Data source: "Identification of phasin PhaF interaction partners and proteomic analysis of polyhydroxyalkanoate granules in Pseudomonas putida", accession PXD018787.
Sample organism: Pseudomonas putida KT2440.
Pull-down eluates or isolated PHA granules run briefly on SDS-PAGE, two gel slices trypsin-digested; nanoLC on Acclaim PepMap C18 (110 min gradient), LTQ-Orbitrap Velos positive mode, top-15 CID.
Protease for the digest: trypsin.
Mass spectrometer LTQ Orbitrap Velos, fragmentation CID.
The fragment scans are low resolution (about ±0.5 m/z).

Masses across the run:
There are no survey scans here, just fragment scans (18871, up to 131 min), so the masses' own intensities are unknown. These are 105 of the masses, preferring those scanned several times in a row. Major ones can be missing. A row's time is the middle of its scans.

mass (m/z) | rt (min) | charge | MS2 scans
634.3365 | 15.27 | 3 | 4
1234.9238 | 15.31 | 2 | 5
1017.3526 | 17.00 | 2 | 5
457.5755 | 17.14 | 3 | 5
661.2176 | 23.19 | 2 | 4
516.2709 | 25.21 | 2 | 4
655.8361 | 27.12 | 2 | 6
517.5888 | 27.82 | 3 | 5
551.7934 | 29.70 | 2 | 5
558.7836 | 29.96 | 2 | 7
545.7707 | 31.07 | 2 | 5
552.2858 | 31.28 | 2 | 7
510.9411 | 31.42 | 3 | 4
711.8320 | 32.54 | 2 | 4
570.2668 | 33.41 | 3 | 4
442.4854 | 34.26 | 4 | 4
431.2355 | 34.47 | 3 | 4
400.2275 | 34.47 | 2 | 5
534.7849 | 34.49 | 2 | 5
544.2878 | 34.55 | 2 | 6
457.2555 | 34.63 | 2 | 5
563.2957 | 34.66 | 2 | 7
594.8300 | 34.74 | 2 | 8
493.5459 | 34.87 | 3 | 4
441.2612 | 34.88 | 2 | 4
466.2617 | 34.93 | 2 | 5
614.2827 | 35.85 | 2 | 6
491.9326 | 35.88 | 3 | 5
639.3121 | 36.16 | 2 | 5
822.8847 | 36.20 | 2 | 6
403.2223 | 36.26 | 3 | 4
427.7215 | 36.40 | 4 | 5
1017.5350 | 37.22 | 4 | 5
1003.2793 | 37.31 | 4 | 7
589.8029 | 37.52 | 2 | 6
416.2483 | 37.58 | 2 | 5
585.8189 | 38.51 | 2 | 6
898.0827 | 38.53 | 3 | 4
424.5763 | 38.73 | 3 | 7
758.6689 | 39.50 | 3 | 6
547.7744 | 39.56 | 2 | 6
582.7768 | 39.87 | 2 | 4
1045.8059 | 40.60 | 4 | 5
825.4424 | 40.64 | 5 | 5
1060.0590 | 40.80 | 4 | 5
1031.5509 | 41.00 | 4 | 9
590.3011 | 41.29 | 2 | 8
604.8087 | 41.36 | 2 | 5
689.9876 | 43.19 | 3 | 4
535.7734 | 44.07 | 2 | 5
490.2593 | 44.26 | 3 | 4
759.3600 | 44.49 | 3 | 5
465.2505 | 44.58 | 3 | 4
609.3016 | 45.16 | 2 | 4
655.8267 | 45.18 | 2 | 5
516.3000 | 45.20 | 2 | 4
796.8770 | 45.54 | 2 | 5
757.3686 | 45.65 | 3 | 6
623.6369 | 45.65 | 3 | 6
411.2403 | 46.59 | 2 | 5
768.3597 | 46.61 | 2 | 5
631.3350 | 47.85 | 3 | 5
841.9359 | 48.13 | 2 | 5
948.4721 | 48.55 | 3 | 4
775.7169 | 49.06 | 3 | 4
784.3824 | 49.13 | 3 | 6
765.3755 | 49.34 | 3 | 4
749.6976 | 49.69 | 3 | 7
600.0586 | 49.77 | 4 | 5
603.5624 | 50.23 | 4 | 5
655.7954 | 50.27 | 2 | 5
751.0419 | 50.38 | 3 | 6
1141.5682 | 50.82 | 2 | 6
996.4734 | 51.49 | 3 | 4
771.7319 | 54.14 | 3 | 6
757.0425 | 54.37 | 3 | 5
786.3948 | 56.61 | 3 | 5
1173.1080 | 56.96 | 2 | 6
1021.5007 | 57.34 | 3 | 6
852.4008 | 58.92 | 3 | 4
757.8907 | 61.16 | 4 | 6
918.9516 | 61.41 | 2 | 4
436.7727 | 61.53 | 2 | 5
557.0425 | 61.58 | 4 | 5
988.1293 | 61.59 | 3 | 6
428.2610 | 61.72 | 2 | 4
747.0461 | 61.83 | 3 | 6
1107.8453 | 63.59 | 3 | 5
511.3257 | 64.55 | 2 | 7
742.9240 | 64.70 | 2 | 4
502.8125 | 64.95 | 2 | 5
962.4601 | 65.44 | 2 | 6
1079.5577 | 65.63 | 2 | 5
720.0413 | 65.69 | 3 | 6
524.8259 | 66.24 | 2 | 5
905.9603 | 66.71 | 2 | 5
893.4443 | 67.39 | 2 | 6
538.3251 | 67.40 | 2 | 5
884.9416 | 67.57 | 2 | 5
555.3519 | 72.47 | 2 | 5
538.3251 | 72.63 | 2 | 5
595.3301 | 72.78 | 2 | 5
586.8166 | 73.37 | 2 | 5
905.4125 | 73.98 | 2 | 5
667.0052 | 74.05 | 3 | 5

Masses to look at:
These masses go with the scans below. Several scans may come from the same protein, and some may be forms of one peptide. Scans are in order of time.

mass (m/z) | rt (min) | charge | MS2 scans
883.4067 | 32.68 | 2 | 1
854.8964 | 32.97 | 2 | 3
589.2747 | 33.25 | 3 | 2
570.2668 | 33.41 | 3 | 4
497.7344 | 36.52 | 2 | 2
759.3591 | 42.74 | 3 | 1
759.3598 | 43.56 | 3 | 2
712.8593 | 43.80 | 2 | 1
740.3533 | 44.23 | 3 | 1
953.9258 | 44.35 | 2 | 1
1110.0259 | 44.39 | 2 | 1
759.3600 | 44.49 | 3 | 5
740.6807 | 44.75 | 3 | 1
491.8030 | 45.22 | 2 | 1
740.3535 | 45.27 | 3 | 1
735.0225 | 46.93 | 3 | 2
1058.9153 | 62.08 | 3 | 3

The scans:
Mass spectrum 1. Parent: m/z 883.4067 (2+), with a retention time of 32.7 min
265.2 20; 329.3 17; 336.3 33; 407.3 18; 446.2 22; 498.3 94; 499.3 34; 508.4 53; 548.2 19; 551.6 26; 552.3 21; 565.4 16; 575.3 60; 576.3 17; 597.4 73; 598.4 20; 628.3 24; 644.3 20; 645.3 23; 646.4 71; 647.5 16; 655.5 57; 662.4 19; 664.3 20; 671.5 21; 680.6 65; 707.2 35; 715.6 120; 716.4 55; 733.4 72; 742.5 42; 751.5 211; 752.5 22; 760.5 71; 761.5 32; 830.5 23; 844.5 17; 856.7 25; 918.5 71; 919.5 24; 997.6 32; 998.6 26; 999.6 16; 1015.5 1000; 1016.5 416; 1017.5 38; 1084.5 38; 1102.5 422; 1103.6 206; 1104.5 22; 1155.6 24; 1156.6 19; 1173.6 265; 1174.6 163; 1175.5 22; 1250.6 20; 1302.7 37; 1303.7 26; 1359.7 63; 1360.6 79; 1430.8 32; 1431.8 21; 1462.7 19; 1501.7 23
Labelled peaks: 265.2 b2 | 336.3 b3 | 407.3 b4 | 446.2 b5-H2O | 498.3 y3 | 499.3 y3 13C | 508.4 y8++ | 575.3 b6-H2O | 597.4 y4 | 598.4 y4 13C | 646.4 b7-H2O | 647.5 b7-H2O 13C | 664.3 b7 | 680.6 y12++ | 715.6 y13++ | 733.4 b8-H2O | 751.5 y14++ or b8 | 760.5 y5 | 761.5 y5 13C | 830.5 b9-H2O | 918.5 y7 | 919.5 y7 13C | 997.6 y8-H2O | 1015.5 y8 | 1016.5 y8 13C | 1084.5 y9-H2O | 1102.5 y9 | 1103.6 y9 13C | 1155.6 y10-H2O | 1173.6 y10 | 1174.6 y10 13C | 1250.6 b13-H2O | 1302.7 y11 | 1303.7 y11 13C | 1359.7 y12 | 1430.8 y13 | 1431.8 y13 13C | 1462.7 b14 | 1501.7 y14
Candidate: TYAAGEASPGTYVH[Carbamidomethyl]ER
Conf.: fair, 65%
Runners-up: TYAAGEASPGTYVHE[Carbamidomethyl]R, speculative, 10%
Source protein: Poly(3-hydroxyalkanoate) polymerase 1 (phaA, Q88D25), if the peptide is right

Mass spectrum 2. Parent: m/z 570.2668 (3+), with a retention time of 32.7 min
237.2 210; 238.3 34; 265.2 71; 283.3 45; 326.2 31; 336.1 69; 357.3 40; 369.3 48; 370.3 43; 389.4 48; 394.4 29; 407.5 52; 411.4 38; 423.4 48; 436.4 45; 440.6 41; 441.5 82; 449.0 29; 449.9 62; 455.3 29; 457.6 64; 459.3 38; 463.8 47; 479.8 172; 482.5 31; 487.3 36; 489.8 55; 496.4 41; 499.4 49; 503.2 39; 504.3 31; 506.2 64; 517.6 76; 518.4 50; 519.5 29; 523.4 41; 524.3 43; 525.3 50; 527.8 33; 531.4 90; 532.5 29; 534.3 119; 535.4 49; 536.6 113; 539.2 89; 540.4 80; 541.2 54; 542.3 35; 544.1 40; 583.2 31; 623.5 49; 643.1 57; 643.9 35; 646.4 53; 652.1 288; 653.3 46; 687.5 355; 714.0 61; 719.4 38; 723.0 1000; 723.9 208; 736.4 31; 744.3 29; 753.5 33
Labelled peaks: 237.2 a2 | 265.2 b2 | 441.5 y3 | 479.8 y8++ | 652.1 y12++ | 687.5 y13++ | 723.0 y14++
Candidate: TYAAGEASPGTYVHER
Conf.: firm, 99%
Runners-up: nothing close
Source protein: Poly(3-hydroxyalkanoate) polymerase 1 (phaA, Q88D25)

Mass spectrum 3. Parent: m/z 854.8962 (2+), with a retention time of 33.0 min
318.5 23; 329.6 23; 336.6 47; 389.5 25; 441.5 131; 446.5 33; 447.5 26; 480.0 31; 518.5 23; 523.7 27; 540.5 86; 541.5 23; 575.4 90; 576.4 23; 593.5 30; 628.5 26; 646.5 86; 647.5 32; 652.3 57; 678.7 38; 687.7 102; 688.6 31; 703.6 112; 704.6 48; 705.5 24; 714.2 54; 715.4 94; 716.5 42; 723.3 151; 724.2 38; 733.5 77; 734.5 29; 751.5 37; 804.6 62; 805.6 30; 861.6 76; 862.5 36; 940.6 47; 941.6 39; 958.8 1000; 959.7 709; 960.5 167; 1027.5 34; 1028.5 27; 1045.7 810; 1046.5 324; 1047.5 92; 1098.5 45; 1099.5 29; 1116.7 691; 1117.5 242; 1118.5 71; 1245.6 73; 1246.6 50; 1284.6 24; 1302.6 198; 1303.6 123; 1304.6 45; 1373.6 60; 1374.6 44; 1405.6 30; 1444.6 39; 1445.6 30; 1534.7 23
Same neutral mass as scan 2, at another charge and at about the same time. Recurring here: scan 2's y3, y8++, y13++ and y14++.
Labelled peaks: 389.5 b4-H2O | 441.5 y3 | 446.5 b5-H2O | 480.0 y8++ | 540.5 y4 | 541.5 y4 13C | 575.4 b6-H2O | 576.4 b6-H2O 13C | 593.5 b6 | 646.5 b7-H2O | 647.5 b7-H2O 13C | 687.7 y13++ | 703.6 y5 | 704.6 y5 13C | 723.3 y14++ | 733.5 b8-H2O | 734.5 b8-H2O 13C | 751.5 b8 | 804.6 y6 | 805.6 y6 13C | 861.6 y7 | 862.5 y7 13C | 940.6 y8-H2O | 958.8 y8 | 959.7 y8 13C | 1027.5 y9-H2O | 1028.5 y9-H2O 13C | 1045.7 y9 | 1046.5 y9 13C | 1098.5 y10-H2O | 1099.5 y10-H2O 13C | 1116.7 y10 | 1117.5 y10 13C | 1245.6 y11 | 1246.6 y11 13C | 1284.6 y12-H2O | 1302.6 y12 | 1303.6 y12 13C | 1405.6 b14 | 1534.7 b15
Candidate: TYAAGEASPGTYVHER
Conf.: firm, 99%
Runners-up: nothing close
Source protein: Poly(3-hydroxyalkanoate) polymerase 1 (phaA, Q88D25)

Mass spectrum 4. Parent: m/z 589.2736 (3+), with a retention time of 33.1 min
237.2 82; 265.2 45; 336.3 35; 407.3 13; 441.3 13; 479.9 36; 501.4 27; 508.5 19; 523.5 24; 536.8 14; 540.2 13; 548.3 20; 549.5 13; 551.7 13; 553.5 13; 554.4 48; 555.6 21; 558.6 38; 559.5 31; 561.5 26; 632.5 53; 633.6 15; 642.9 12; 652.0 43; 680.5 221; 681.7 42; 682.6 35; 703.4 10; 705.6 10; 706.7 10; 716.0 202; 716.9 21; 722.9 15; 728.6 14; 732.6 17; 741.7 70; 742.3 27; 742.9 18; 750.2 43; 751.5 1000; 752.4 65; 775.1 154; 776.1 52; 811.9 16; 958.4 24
Relative to scan 2, this peptide measures about 57.02 Da heavier. Shared peaks include scan 2's b2 and y8++. Moved by the same mass, divided by the ion's charge: that scan's y12++ to 680.5, y13++ to 716.0, y14++ to 751.5.
Labelled peaks: 237.2 a2 | 265.2 b2 | 336.3 b3 | 479.9 y8++ | 652.0 y11++ | 680.5 y12++ | 716.0 y13++ | 751.5 y14++ | 958.4 y8
Candidate: TYAAGE[Carbamidomethyl]ASPGTYVHER
Conf.: fair, 75%
Runners-up: nothing close
Source protein: Poly(3-hydroxyalkanoate) polymerase 1 (phaA, Q88D25), if the peptide is right

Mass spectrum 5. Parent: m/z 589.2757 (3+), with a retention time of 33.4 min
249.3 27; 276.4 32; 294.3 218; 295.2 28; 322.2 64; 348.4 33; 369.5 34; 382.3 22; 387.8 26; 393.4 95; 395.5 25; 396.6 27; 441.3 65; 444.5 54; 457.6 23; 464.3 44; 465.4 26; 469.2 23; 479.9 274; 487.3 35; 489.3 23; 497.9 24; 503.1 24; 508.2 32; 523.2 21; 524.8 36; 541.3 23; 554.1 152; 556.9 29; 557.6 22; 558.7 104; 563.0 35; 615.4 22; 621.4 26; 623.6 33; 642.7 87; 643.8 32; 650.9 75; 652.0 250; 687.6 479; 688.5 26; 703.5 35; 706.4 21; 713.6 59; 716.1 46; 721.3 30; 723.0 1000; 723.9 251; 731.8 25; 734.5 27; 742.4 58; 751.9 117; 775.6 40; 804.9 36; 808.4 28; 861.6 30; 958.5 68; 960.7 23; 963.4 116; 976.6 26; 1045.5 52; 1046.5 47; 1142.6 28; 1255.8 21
Against scan 2, the neutral mass is about 57.03 Da heavier. The peaks in common include scan 2's y3, y8++, y12++, y13++ and y14++. Moved by the same mass: scan 2's b2 to 322.2.
Labelled peaks: 294.3 a2 | 322.2 b2 | 393.4 b3 | 441.3 y3 | 464.3 b4 | 479.9 y8++ | 558.7 y10++ | 623.6 y11++ | 652.0 y12++ | 687.6 y13++ | 721.3 b7 | 723.0 y14++ | 808.4 b8 | 861.6 y7 | 958.5 y8
Candidate: [Carbamidomethyl]-TYAAGEASPGTYVHER
Conf.: fair, 65%
Runners-up: nothing close
Source protein: Poly(3-hydroxyalkanoate) polymerase 1 (phaA, Q88D25), if the peptide is right

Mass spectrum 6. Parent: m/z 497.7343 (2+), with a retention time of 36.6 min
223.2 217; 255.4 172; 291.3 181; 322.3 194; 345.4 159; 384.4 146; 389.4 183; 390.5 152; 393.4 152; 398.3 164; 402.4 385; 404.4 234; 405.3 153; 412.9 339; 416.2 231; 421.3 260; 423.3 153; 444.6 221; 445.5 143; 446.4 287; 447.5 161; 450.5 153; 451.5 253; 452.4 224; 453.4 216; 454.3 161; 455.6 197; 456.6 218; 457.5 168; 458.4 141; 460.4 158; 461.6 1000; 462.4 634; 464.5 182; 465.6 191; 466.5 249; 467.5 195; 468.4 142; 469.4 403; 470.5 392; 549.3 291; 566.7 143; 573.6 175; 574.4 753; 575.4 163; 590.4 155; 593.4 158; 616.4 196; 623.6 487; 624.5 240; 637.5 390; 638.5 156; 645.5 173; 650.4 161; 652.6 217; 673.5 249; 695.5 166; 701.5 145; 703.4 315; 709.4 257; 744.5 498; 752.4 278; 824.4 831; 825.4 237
Labelled peaks: 345.4 y3 | 402.4 y4 | 412.9 y7++ | 469.4 y8++ | 549.3 y5 | 709.4 y6 | 824.4 y7 | 825.4 y7 13C
Candidate: GLDC[Carbamidomethyl]FGPTK
Conf.: firm, 99%
Runners-up: nothing close
Source protein: Phosphoribosylamine--glycine ligase (purD, Q88DK2)

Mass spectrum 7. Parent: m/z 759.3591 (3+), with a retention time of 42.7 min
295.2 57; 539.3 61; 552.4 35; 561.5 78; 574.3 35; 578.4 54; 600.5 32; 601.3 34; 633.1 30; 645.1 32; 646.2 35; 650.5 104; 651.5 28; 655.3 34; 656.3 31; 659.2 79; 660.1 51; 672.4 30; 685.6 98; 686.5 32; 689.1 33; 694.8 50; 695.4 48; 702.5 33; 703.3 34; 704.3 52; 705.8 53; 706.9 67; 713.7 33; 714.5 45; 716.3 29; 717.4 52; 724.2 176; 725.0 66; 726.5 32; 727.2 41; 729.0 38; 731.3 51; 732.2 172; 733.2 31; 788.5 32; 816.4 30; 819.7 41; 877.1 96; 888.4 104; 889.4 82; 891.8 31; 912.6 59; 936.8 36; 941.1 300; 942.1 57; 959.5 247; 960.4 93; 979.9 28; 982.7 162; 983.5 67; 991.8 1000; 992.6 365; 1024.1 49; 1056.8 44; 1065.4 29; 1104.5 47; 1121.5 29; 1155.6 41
Labelled peaks: 295.2 b2 | 574.3 y5 | 578.4 y10++ | 650.5 b12-H2O++ | 694.8 b13++ | 702.5 y6 | 732.2 y13-H2O++ | 877.1 y15++ | 888.4 y7 | 912.6 y16++ | 941.1 y17++ | 959.5 y8 | 960.4 y8 13C | 982.7 y18-H2O++ | 991.8 y18++ | 1121.5 b10 | 1155.6 y10
Candidate: FM[Oxidation]TGADRPGD[Carbamidomethyl]PVAWQENAIK
Conf.: tentative, 55%
Runners-up: FM[Oxidation]TGAD[Carbamidomethyl]RPGDPVAWQENAIK, speculative, 15%
Source protein: Poly(3-hydroxyalkanoate) polymerase 1 (phaA, Q88D25), if the peptide is right

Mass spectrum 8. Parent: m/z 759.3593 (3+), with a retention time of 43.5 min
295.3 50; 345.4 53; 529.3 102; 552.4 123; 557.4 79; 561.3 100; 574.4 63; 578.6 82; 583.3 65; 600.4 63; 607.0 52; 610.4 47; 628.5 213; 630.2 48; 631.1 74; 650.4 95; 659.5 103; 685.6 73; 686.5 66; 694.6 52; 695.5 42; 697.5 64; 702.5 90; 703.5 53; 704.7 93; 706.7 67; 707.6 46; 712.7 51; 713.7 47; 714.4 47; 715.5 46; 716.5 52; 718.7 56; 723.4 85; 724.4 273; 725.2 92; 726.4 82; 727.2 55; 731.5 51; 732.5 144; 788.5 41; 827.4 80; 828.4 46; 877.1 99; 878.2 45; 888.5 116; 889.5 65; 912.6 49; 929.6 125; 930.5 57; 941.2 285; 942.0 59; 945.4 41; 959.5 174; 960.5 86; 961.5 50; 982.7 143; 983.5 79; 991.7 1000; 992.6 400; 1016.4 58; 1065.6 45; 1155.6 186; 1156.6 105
Labelled peaks: 295.3 b2 | 552.4 b10-H2O++ | 561.3 b10++ | 574.4 y5 | 578.6 y10++ | 650.4 b12-H2O++ | 659.5 b12++ | 702.5 y6 | 703.5 y6 13C | 877.1 y15++ | 888.5 y7 | 889.5 y7 13C | 912.6 y16++ | 941.2 y17++ | 959.5 y8 | 960.5 y8 13C | 982.7 y18-H2O++ | 991.7 y18++ | 1155.6 y10 | 1156.6 y10 13C
Candidate: FM[Oxidation]TGAD[Carbamidomethyl]RPGDPVAWQENAIK
Conf.: tentative, 50%
Runners-up: FM[Oxidation]TGADRPGD[Carbamidomethyl]PVAWQENAIK, speculative, 20%
Source protein: Poly(3-hydroxyalkanoate) polymerase 1 (phaA, Q88D25), if the peptide is right

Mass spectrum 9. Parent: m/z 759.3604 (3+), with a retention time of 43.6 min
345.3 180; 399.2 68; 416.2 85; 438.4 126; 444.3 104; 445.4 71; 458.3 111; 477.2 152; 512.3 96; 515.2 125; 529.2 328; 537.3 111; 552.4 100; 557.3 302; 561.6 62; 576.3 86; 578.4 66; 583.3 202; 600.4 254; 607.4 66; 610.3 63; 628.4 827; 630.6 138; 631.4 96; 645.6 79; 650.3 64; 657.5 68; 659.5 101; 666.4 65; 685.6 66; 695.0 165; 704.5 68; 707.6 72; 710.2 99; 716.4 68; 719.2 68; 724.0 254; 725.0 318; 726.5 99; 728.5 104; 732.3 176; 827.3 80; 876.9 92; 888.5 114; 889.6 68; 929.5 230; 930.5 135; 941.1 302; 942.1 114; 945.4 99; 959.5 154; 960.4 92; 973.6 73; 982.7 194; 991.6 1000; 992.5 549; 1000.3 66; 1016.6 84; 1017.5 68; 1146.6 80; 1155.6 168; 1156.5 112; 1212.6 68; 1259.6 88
Labelled peaks: 552.4 b10-H2O++ | 557.3 y5-NH3 | 561.6 b10++ | 578.4 y10++ | 650.3 b12-H2O++ | 659.5 b12++ | 695.0 b13++ | 876.9 y15++ | 888.5 y7 | 889.6 y7 13C | 941.1 y17++ | 959.5 y8 | 960.4 y8 13C | 973.6 b17++ | 982.7 y18-H2O++ | 991.6 y18++ | 1155.6 y10 | 1156.5 y10 13C
Candidate: FM[Oxidation]TGADRPGD[Carbamidomethyl]PVAWQENAIK
Conf.: speculative, 20%
Runners-up: FM[Oxidation]TGAD[Carbamidomethyl]RPGDPVAWQENAIK, speculative, 20%
Source protein: Poly(3-hydroxyalkanoate) polymerase 1 (phaA, Q88D25), if the peptide is right

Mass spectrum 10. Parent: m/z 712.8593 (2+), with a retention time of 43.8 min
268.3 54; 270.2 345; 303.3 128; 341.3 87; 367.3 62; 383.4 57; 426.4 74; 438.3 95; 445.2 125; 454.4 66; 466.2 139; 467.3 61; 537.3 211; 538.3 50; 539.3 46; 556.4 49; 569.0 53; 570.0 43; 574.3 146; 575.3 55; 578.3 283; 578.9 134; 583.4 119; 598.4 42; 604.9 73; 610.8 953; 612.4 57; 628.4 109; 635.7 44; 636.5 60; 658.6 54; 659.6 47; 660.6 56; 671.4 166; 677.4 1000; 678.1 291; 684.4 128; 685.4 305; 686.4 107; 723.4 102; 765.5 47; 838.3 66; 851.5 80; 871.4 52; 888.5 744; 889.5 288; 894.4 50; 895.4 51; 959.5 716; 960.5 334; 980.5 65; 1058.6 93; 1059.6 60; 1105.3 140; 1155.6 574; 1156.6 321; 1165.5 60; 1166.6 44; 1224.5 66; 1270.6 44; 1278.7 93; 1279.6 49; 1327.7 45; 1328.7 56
Labelled peaks: 270.2 b3 | 367.3 b4 | 438.3 a5 | 445.2 y4 | 466.2 b5 | 537.3 b6 | 538.3 b6 13C | 556.4 y5-H2O | 574.3 y5 | 575.3 y5 13C | 578.3 y10++ | 684.4 y6-H2O | 685.4 y6-NH3 | 686.4 y6-NH3 13C | 723.4 b7 | 851.5 b8 | 871.4 y7-NH3 | 888.5 y7 | 889.5 y7 13C | 959.5 y8 | 960.5 y8 13C | 980.5 b9 | 1058.6 y9 | 1059.6 y9 13C | 1155.6 y10 | 1156.6 y10 13C | 1165.5 b11 | 1166.6 b11 13C | 1270.6 y11 | 1278.7 b12 | 1279.6 b12 13C | 1327.7 y12
Candidate: PGDPVAWQENAIK
Conf.: firm, 99%
Runners-up: nothing close
Source protein: Poly(3-hydroxyalkanoate) polymerase 1 (phaA, Q88D25)

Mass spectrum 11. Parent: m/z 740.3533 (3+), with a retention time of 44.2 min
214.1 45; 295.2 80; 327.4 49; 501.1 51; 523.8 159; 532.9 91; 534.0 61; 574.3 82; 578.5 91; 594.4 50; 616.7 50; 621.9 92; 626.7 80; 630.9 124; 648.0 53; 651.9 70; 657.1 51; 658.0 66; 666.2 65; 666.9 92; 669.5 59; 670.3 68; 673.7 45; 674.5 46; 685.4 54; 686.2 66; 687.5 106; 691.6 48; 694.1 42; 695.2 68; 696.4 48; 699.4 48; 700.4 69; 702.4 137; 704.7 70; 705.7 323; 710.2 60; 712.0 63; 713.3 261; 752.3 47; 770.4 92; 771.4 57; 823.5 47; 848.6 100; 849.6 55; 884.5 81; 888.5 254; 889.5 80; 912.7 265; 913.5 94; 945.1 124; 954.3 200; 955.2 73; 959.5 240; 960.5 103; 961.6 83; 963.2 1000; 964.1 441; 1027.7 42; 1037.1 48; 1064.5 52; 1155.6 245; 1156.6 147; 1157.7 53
Against scan 10, the neutral mass is about 794.33 Da heavier. Shared peaks include that scan's y5, y7, y8, y10 and y10++. Moved by the same mass: scan 10's b3 to 1064.5 (b10 here).
Labelled peaks: 295.2 b2 | 523.8 b10-H2O++ | 532.9 b10++ | 574.3 y5 | 578.5 y10++ | 621.9 b12-H2O++ | 630.9 b12++ | 702.4 y6 | 713.3 y13++ | 823.5 b15++ | 848.6 y15++ | 888.5 y7 | 889.5 y7 13C | 912.7 y17++ | 945.1 b17++ | 959.5 y8 | 960.5 y8 13C | 963.2 y18++ | 1064.5 b10 | 1155.6 y10 | 1156.6 y10 13C
Candidate: FM[Oxidation]TGADRPGDPVAWQENAIK
Conf.: firm, 99%
Runners-up: nothing close
Source protein: Poly(3-hydroxyalkanoate) polymerase 1 (phaA, Q88D25)

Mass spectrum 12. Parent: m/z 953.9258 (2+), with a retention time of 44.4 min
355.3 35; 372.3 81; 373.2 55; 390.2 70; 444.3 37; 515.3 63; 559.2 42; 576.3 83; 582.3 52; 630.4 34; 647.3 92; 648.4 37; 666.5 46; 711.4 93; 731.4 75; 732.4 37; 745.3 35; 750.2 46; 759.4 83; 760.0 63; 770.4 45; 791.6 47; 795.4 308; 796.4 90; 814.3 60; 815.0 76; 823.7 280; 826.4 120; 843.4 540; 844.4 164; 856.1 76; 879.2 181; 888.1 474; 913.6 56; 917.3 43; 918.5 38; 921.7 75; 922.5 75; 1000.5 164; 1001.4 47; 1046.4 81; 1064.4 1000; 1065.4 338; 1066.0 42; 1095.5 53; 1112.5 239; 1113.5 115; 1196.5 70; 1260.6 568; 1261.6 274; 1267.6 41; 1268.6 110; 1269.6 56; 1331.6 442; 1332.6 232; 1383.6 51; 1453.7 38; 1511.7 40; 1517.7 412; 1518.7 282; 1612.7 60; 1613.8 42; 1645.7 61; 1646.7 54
Against scan 11, this peptide measures about 312.20 Da lighter. Recurring here: that scan's b10 and b15++. Moved by the same mass: that scan's y6 to 390.2 (y3 here), y7 to 576.3 (y4 here), y8 to 647.3 (y5 here), y10 to 843.4 (y7 here).
Labelled peaks: 390.2 y3 | 559.2 y4-NH3 | 576.3 y4 | 647.3 y5 | 648.4 y5 13C | 759.4 b14++ | 795.4 b7 | 796.4 b7 13C | 823.7 b15++ | 826.4 y7-NH3 | 843.4 y7 | 844.4 y7 13C | 888.1 b16++ | 1046.4 b10-H2O | 1064.4 b10 | 1065.4 b10 13C | 1095.5 y10-NH3 | 1112.5 y10 | 1113.5 y10 13C | 1260.6 b12 | 1261.6 b12 13C | 1268.6 y11 | 1269.6 y11 13C | 1331.6 b13 | 1332.6 b13 13C | 1383.6 y12 | 1511.7 y14 | 1517.7 b14 | 1518.7 b14 13C | 1612.7 y15 | 1613.8 y15 13C | 1645.7 b15 | 1646.7 b15 13C
Candidate: FM[Oxidation]TGADRPGDPVAWQEN
Conf.: good, 90%
Runners-up: nothing close
Source protein: Poly(3-hydroxyalkanoate) polymerase 1 (phaA, Q88D25)

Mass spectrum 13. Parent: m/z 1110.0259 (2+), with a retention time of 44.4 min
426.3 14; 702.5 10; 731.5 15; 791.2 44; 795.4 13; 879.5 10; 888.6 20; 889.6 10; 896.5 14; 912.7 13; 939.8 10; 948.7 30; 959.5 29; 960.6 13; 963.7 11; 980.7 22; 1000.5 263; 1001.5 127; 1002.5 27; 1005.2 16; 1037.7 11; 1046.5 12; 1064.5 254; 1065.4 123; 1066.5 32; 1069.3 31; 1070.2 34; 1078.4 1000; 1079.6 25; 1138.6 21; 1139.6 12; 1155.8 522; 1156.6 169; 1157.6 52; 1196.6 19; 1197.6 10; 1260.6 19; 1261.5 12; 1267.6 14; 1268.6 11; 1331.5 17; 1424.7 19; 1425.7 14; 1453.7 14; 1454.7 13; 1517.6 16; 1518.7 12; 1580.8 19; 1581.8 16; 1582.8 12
The same neutral mass as scan 11, in a different charge state and at about the same time. Recurring here: that scan's b10, y8 and y10.
Labelled peaks: 791.2 y14++ | 959.5 y8 | 960.6 y8 13C | 980.7 b18++ | 1064.5 b10 | 1065.4 b10 13C | 1138.6 y10-NH3 | 1139.6 y10-NH3 13C | 1155.8 y10 | 1156.6 y10 13C | 1260.6 b12 | 1261.5 b12 13C
Candidate: FM[Oxidation]TGADRPGDPVAWQENAIK
Conf.: good, 90%
Runners-up: nothing close
Source protein: Poly(3-hydroxyalkanoate) polymerase 1 (phaA, Q88D25)

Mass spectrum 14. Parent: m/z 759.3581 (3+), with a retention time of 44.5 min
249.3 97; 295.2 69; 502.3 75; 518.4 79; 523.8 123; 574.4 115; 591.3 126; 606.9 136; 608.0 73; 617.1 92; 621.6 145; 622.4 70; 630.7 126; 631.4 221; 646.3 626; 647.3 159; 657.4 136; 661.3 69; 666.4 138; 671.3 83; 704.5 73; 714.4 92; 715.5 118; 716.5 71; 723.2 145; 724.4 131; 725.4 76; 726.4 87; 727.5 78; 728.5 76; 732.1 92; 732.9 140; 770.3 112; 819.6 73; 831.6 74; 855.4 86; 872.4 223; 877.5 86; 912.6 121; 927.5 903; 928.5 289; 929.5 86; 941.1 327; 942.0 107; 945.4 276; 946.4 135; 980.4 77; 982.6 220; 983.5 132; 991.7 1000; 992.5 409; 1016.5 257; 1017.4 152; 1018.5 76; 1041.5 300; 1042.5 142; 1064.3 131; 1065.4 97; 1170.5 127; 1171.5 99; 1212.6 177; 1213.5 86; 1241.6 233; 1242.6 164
Labelled peaks: nothing assigned
Candidate: none found

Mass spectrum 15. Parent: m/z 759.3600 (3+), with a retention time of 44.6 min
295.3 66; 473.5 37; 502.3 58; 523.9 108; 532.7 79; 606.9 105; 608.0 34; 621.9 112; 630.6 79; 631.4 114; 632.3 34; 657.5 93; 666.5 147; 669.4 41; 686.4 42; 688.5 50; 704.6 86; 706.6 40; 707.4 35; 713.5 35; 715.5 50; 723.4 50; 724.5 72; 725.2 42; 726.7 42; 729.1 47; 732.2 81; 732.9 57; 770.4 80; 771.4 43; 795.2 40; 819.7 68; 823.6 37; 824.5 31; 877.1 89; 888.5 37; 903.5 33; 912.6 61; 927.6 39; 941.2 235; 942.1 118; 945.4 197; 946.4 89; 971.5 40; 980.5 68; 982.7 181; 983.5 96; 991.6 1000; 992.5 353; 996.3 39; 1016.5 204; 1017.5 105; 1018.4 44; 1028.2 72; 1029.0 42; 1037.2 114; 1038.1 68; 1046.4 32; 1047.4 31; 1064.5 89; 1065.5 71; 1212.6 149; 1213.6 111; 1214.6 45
Labelled peaks: nothing assigned
Candidate: unknown

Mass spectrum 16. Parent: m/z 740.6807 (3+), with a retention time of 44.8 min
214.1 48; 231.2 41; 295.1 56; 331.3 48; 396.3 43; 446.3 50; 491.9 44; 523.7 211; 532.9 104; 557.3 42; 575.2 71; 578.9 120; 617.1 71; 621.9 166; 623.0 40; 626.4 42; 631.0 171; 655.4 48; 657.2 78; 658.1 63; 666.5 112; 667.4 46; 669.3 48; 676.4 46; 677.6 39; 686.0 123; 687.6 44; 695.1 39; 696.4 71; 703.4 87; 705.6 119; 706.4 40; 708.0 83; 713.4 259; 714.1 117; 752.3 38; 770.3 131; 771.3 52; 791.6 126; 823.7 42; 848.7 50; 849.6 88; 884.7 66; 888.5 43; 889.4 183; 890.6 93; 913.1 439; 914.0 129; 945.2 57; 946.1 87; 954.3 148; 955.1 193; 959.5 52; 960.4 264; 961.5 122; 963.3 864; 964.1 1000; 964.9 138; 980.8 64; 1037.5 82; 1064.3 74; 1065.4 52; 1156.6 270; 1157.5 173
Relative to scan 11, the neutral mass is about 0.98 Da heavier. Shared peaks include scan 11's b2, b10, b10++, b12++, y10++, y13++, y17++ and y18++.
Labelled peaks: 295.1 b2 | 331.3 y3 | 396.3 b3 | 446.3 y4 | 523.7 b10-H2O++ | 532.9 b10++ | 557.3 y5-H2O | 575.2 y5 | 578.9 y10++ | 621.9 b12-H2O++ | 631.0 b12++ | 666.5 b13++ | 703.4 y6 | 713.4 y13++ | 791.6 y14++ | 884.7 y16++ | 889.4 y7 | 890.6 y7 13C | 913.1 y17++ | 960.4 y8 | 961.5 y8 13C | 963.3 y18++ | 1037.5 b19++ or y19++ | 1064.3 b10 | 1065.4 b10 13C | 1156.6 y10 | 1157.5 y10 13C
Candidate: FM[Oxidation]TGADRPGDPVAWQEN[Deamidated]AIK
Conf.: good, 95%
Runners-up: nothing close
Source protein: Poly(3-hydroxyalkanoate) polymerase 1 (phaA, Q88D25)

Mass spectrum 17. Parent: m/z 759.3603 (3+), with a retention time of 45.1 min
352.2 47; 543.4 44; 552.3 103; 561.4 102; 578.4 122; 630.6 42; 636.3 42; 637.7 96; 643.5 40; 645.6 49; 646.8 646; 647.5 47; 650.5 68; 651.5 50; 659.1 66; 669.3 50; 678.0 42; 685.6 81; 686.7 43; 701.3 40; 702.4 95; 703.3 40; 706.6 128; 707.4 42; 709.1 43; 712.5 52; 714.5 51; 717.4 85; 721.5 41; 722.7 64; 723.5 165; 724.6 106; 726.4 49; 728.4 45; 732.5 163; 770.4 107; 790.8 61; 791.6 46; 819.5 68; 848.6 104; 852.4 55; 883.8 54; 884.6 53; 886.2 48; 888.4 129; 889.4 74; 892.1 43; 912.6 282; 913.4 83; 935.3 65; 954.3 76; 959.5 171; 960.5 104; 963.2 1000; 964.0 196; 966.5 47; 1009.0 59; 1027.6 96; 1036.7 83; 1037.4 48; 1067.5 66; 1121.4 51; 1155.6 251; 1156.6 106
Compared with scan 11, this peptide measures about 57.02 Da heavier. Shared peaks include that scan's y6, y7, y8, y10, y10++, y15++, y17++ and y18++. Moved by the same mass, divided by the ion's charge: that scan's b2 to 352.2, b10 to 1121.4, b10++ to 561.4.
Labelled peaks: 352.2 b2 | 552.3 b10-H2O++ | 561.4 b10++ | 578.4 y10++ | 702.4 y6 | 703.3 y6 13C | 848.6 y15++ | 852.4 b7 | 888.4 y7 | 889.4 y7 13C | 912.6 y17++ | 959.5 y8 | 960.5 y8 13C | 963.2 y18++ | 1009.0 b18++ | 1027.6 y19-H2O++ | 1036.7 y19++ | 1121.4 b10 | 1155.6 y10 | 1156.6 y10 13C
Candidate: [Carbamidomethyl]-FM[Oxidation]TGADRPGDPVAWQENAIK
Conf.: fair, 80%
Runners-up: nothing close
Source protein: Poly(3-hydroxyalkanoate) polymerase 1 (phaA, Q88D25), if the peptide is right

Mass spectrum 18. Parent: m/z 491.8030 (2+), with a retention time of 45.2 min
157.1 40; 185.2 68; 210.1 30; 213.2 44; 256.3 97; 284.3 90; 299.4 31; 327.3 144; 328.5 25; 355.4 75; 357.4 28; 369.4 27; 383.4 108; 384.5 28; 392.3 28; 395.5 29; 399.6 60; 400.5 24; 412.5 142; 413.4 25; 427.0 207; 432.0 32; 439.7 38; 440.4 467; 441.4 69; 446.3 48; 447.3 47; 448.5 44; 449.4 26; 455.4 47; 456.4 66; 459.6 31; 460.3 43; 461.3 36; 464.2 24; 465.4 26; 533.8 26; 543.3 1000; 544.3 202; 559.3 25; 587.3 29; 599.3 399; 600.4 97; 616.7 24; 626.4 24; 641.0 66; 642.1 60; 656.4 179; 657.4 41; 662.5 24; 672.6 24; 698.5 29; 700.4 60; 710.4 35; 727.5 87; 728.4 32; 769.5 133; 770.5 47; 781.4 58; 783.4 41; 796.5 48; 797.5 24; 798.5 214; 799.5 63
Labelled peaks: 185.2 b2 | 256.3 b3 | 327.3 b4 | 440.4 b5 | 441.4 b5 13C | 446.3 y4 | 543.3 y5 | 544.3 y5 13C | 656.4 y6 | 657.4 y6 13C | 727.5 y7 | 728.4 y7 13C | 798.5 y8 | 799.5 y8 13C
Candidate: ALAALPSALR
Conf.: firm, 99%
Runners-up: nothing close
Source protein: Lipopolysaccharide glucosyltransferase I (waaG, Q88QZ1)

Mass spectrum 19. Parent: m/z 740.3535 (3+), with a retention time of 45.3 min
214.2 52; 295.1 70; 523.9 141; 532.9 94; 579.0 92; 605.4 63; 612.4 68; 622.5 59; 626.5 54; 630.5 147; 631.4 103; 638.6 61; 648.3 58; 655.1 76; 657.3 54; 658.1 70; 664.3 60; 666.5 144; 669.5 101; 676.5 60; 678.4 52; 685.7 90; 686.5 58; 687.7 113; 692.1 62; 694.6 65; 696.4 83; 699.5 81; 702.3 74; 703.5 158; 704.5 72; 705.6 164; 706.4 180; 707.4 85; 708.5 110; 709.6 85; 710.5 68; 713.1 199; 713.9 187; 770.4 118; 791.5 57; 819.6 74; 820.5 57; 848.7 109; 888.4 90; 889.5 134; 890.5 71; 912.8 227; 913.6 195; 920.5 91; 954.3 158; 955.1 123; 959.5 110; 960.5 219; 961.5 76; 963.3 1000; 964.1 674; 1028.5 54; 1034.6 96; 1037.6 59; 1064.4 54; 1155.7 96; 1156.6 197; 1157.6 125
The same precursor as scan 11. Shared peaks include that scan's y6, y7, y8, y10, y13++, y15++, y17++ and y18++.
Labelled peaks: 295.1 b2 | 523.9 b10-H2O++ | 532.9 b10++ | 657.3 b13-H2O++ | 664.3 y12++ | 666.5 b13++ | 702.3 y6 | 713.1 y13++ | 848.7 y15++ | 888.4 y7 | 912.8 y17++ | 959.5 y8 | 963.3 y18++ | 1064.4 b10 | 1155.7 y10
Candidate: FM[Oxidation]TGADRPGDPVAWQENAIK
Conf.: good, 90%
Runners-up: nothing close
Source protein: Poly(3-hydroxyalkanoate) polymerase 1 (phaA, Q88D25)

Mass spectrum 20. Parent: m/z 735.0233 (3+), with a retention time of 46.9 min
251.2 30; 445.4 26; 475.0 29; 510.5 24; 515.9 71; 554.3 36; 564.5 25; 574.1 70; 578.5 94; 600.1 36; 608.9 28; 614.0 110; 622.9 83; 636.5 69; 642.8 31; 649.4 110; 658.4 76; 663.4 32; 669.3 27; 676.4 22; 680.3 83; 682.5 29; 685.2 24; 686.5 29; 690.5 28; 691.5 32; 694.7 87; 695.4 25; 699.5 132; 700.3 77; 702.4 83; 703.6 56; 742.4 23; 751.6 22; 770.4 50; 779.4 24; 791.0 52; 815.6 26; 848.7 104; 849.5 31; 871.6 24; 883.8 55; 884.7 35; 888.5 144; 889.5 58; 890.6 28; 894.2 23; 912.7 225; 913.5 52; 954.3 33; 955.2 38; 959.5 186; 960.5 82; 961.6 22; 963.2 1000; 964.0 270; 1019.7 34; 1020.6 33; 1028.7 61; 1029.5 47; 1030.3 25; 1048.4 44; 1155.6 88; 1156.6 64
Against scan 13, the neutral mass is about 15.99 Da lighter. The peaks in common include scan 13's y8, y10 and y14++. Shifted by that mass: that scan's b10 to 1048.4.
Labelled peaks: 578.5 y10++ | 614.0 b12-H2O++ | 622.9 b12++ | 649.4 b13-H2O++ | 658.4 b13++ | 702.4 y6 | 779.4 b7 | 791.0 y14++ | 815.6 b15++ | 848.7 y15++ | 888.5 y7 | 889.5 y7 13C | 912.7 y17++ | 959.5 y8 | 960.5 y8 13C | 963.2 y18++ | 1048.4 b10 | 1155.6 y10 | 1156.6 y10 13C
Candidate: FMTGADRPGDPVAWQENAIK
Conf.: firm, 99%
Runners-up: nothing close
Source protein: Poly(3-hydroxyalkanoate) polymerase 1 (phaA, Q88D25)

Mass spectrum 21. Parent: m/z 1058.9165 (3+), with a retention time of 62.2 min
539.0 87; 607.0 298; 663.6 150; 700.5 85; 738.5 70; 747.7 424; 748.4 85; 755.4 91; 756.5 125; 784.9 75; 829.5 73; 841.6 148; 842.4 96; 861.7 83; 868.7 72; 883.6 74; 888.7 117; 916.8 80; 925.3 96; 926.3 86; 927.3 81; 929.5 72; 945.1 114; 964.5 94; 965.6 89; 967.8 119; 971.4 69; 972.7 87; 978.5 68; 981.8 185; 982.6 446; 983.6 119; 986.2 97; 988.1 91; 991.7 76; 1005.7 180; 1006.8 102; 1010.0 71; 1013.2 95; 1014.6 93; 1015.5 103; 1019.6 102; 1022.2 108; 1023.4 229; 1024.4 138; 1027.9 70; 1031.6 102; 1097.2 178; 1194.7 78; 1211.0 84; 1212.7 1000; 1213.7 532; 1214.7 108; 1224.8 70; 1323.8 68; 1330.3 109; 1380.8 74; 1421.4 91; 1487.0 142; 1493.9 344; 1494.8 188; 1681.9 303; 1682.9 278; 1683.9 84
Labelled peaks: 607.0 y12++ | 663.6 y13++ | 747.7 y15++ or b16-H2O++ | 755.4 b8 | 756.5 b16++ | 784.9 b17++ | 829.5 y8 | 841.6 b18++ | 883.6 b9 | 964.5 b10-H2O | 972.7 y20-H2O++ | 981.8 y20++ | 982.6 b10 | 983.6 b10 13C | 1010.0 y21++ | 1097.2 y23++ | 1194.7 y12-H2O | 1211.0 y25++ | 1212.7 y12 | 1323.8 b14-H2O | 1493.9 y15 | 1494.8 y15 13C | 1681.9 b18 | 1682.9 b18 13C
Candidate: TAVAAQNVQVSSGQLGGLPALPGTQLNATIIGK
Conf.: good, 90%
Runners-up: nothing close
Source protein: Probable efflux pump membrane transporter TtgB (ttgB, Q88N31)

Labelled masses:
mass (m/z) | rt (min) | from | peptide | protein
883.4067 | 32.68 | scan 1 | TYAAGEASPGTYVH[Carbamidomethyl]ER (uncertain) | phaA, if the peptide is right
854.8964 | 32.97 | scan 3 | TYAAGEASPGTYVHER | phaA
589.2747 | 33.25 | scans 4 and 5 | TYAAGE[Carbamidomethyl]ASPGTYVHER (uncertain) | phaA, if the peptide is right
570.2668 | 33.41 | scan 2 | TYAAGEASPGTYVHER | phaA
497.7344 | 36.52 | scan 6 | GLDC[Carbamidomethyl]FGPTK | purD
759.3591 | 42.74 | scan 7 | FM[Oxidation]TGADRPGD[Carbamidomethyl]PVAWQENAIK (uncertain) | phaA, if the peptide is right
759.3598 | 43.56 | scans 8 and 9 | FM[Oxidation]TGAD[Carbamidomethyl]RPGDPVAWQENAIK (uncertain) | phaA, if the peptide is right
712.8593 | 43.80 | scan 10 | PGDPVAWQENAIK | phaA
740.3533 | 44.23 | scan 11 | FM[Oxidation]TGADRPGDPVAWQENAIK | phaA
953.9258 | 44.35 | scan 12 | FM[Oxidation]TGADRPGDPVAWQEN | phaA
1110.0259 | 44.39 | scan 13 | FM[Oxidation]TGADRPGDPVAWQENAIK | phaA
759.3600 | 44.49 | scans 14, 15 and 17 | [Carbamidomethyl]-FM[Oxidation]TGADRPGDPVAWQENAIK (uncertain) | phaA, if the peptide is right
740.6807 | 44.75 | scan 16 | FM[Oxidation]TGADRPGDPVAWQEN[Deamidated]AIK | phaA
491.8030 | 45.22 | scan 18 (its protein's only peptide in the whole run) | ALAALPSALR | waaG (rests on one peptide)
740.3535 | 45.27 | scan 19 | FM[Oxidation]TGADRPGDPVAWQENAIK | phaA
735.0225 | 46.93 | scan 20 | FMTGADRPGDPVAWQENAIK | phaA
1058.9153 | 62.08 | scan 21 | TAVAAQNVQVSSGQLGGLPALPGTQLNATIIGK | ttgB

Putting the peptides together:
- Scans 2, 3, 10, 11, 12, 13, 16, 19 and 20: 4 peptides of Poly(3-hydroxyalkanoate) polymerase 1 (phaA, Q88D25). These scans cover residues 494-513 and 544-559 of its 559 residues. Scans 1, 4, 5, 7, 8, 9 and 17 may belong here too.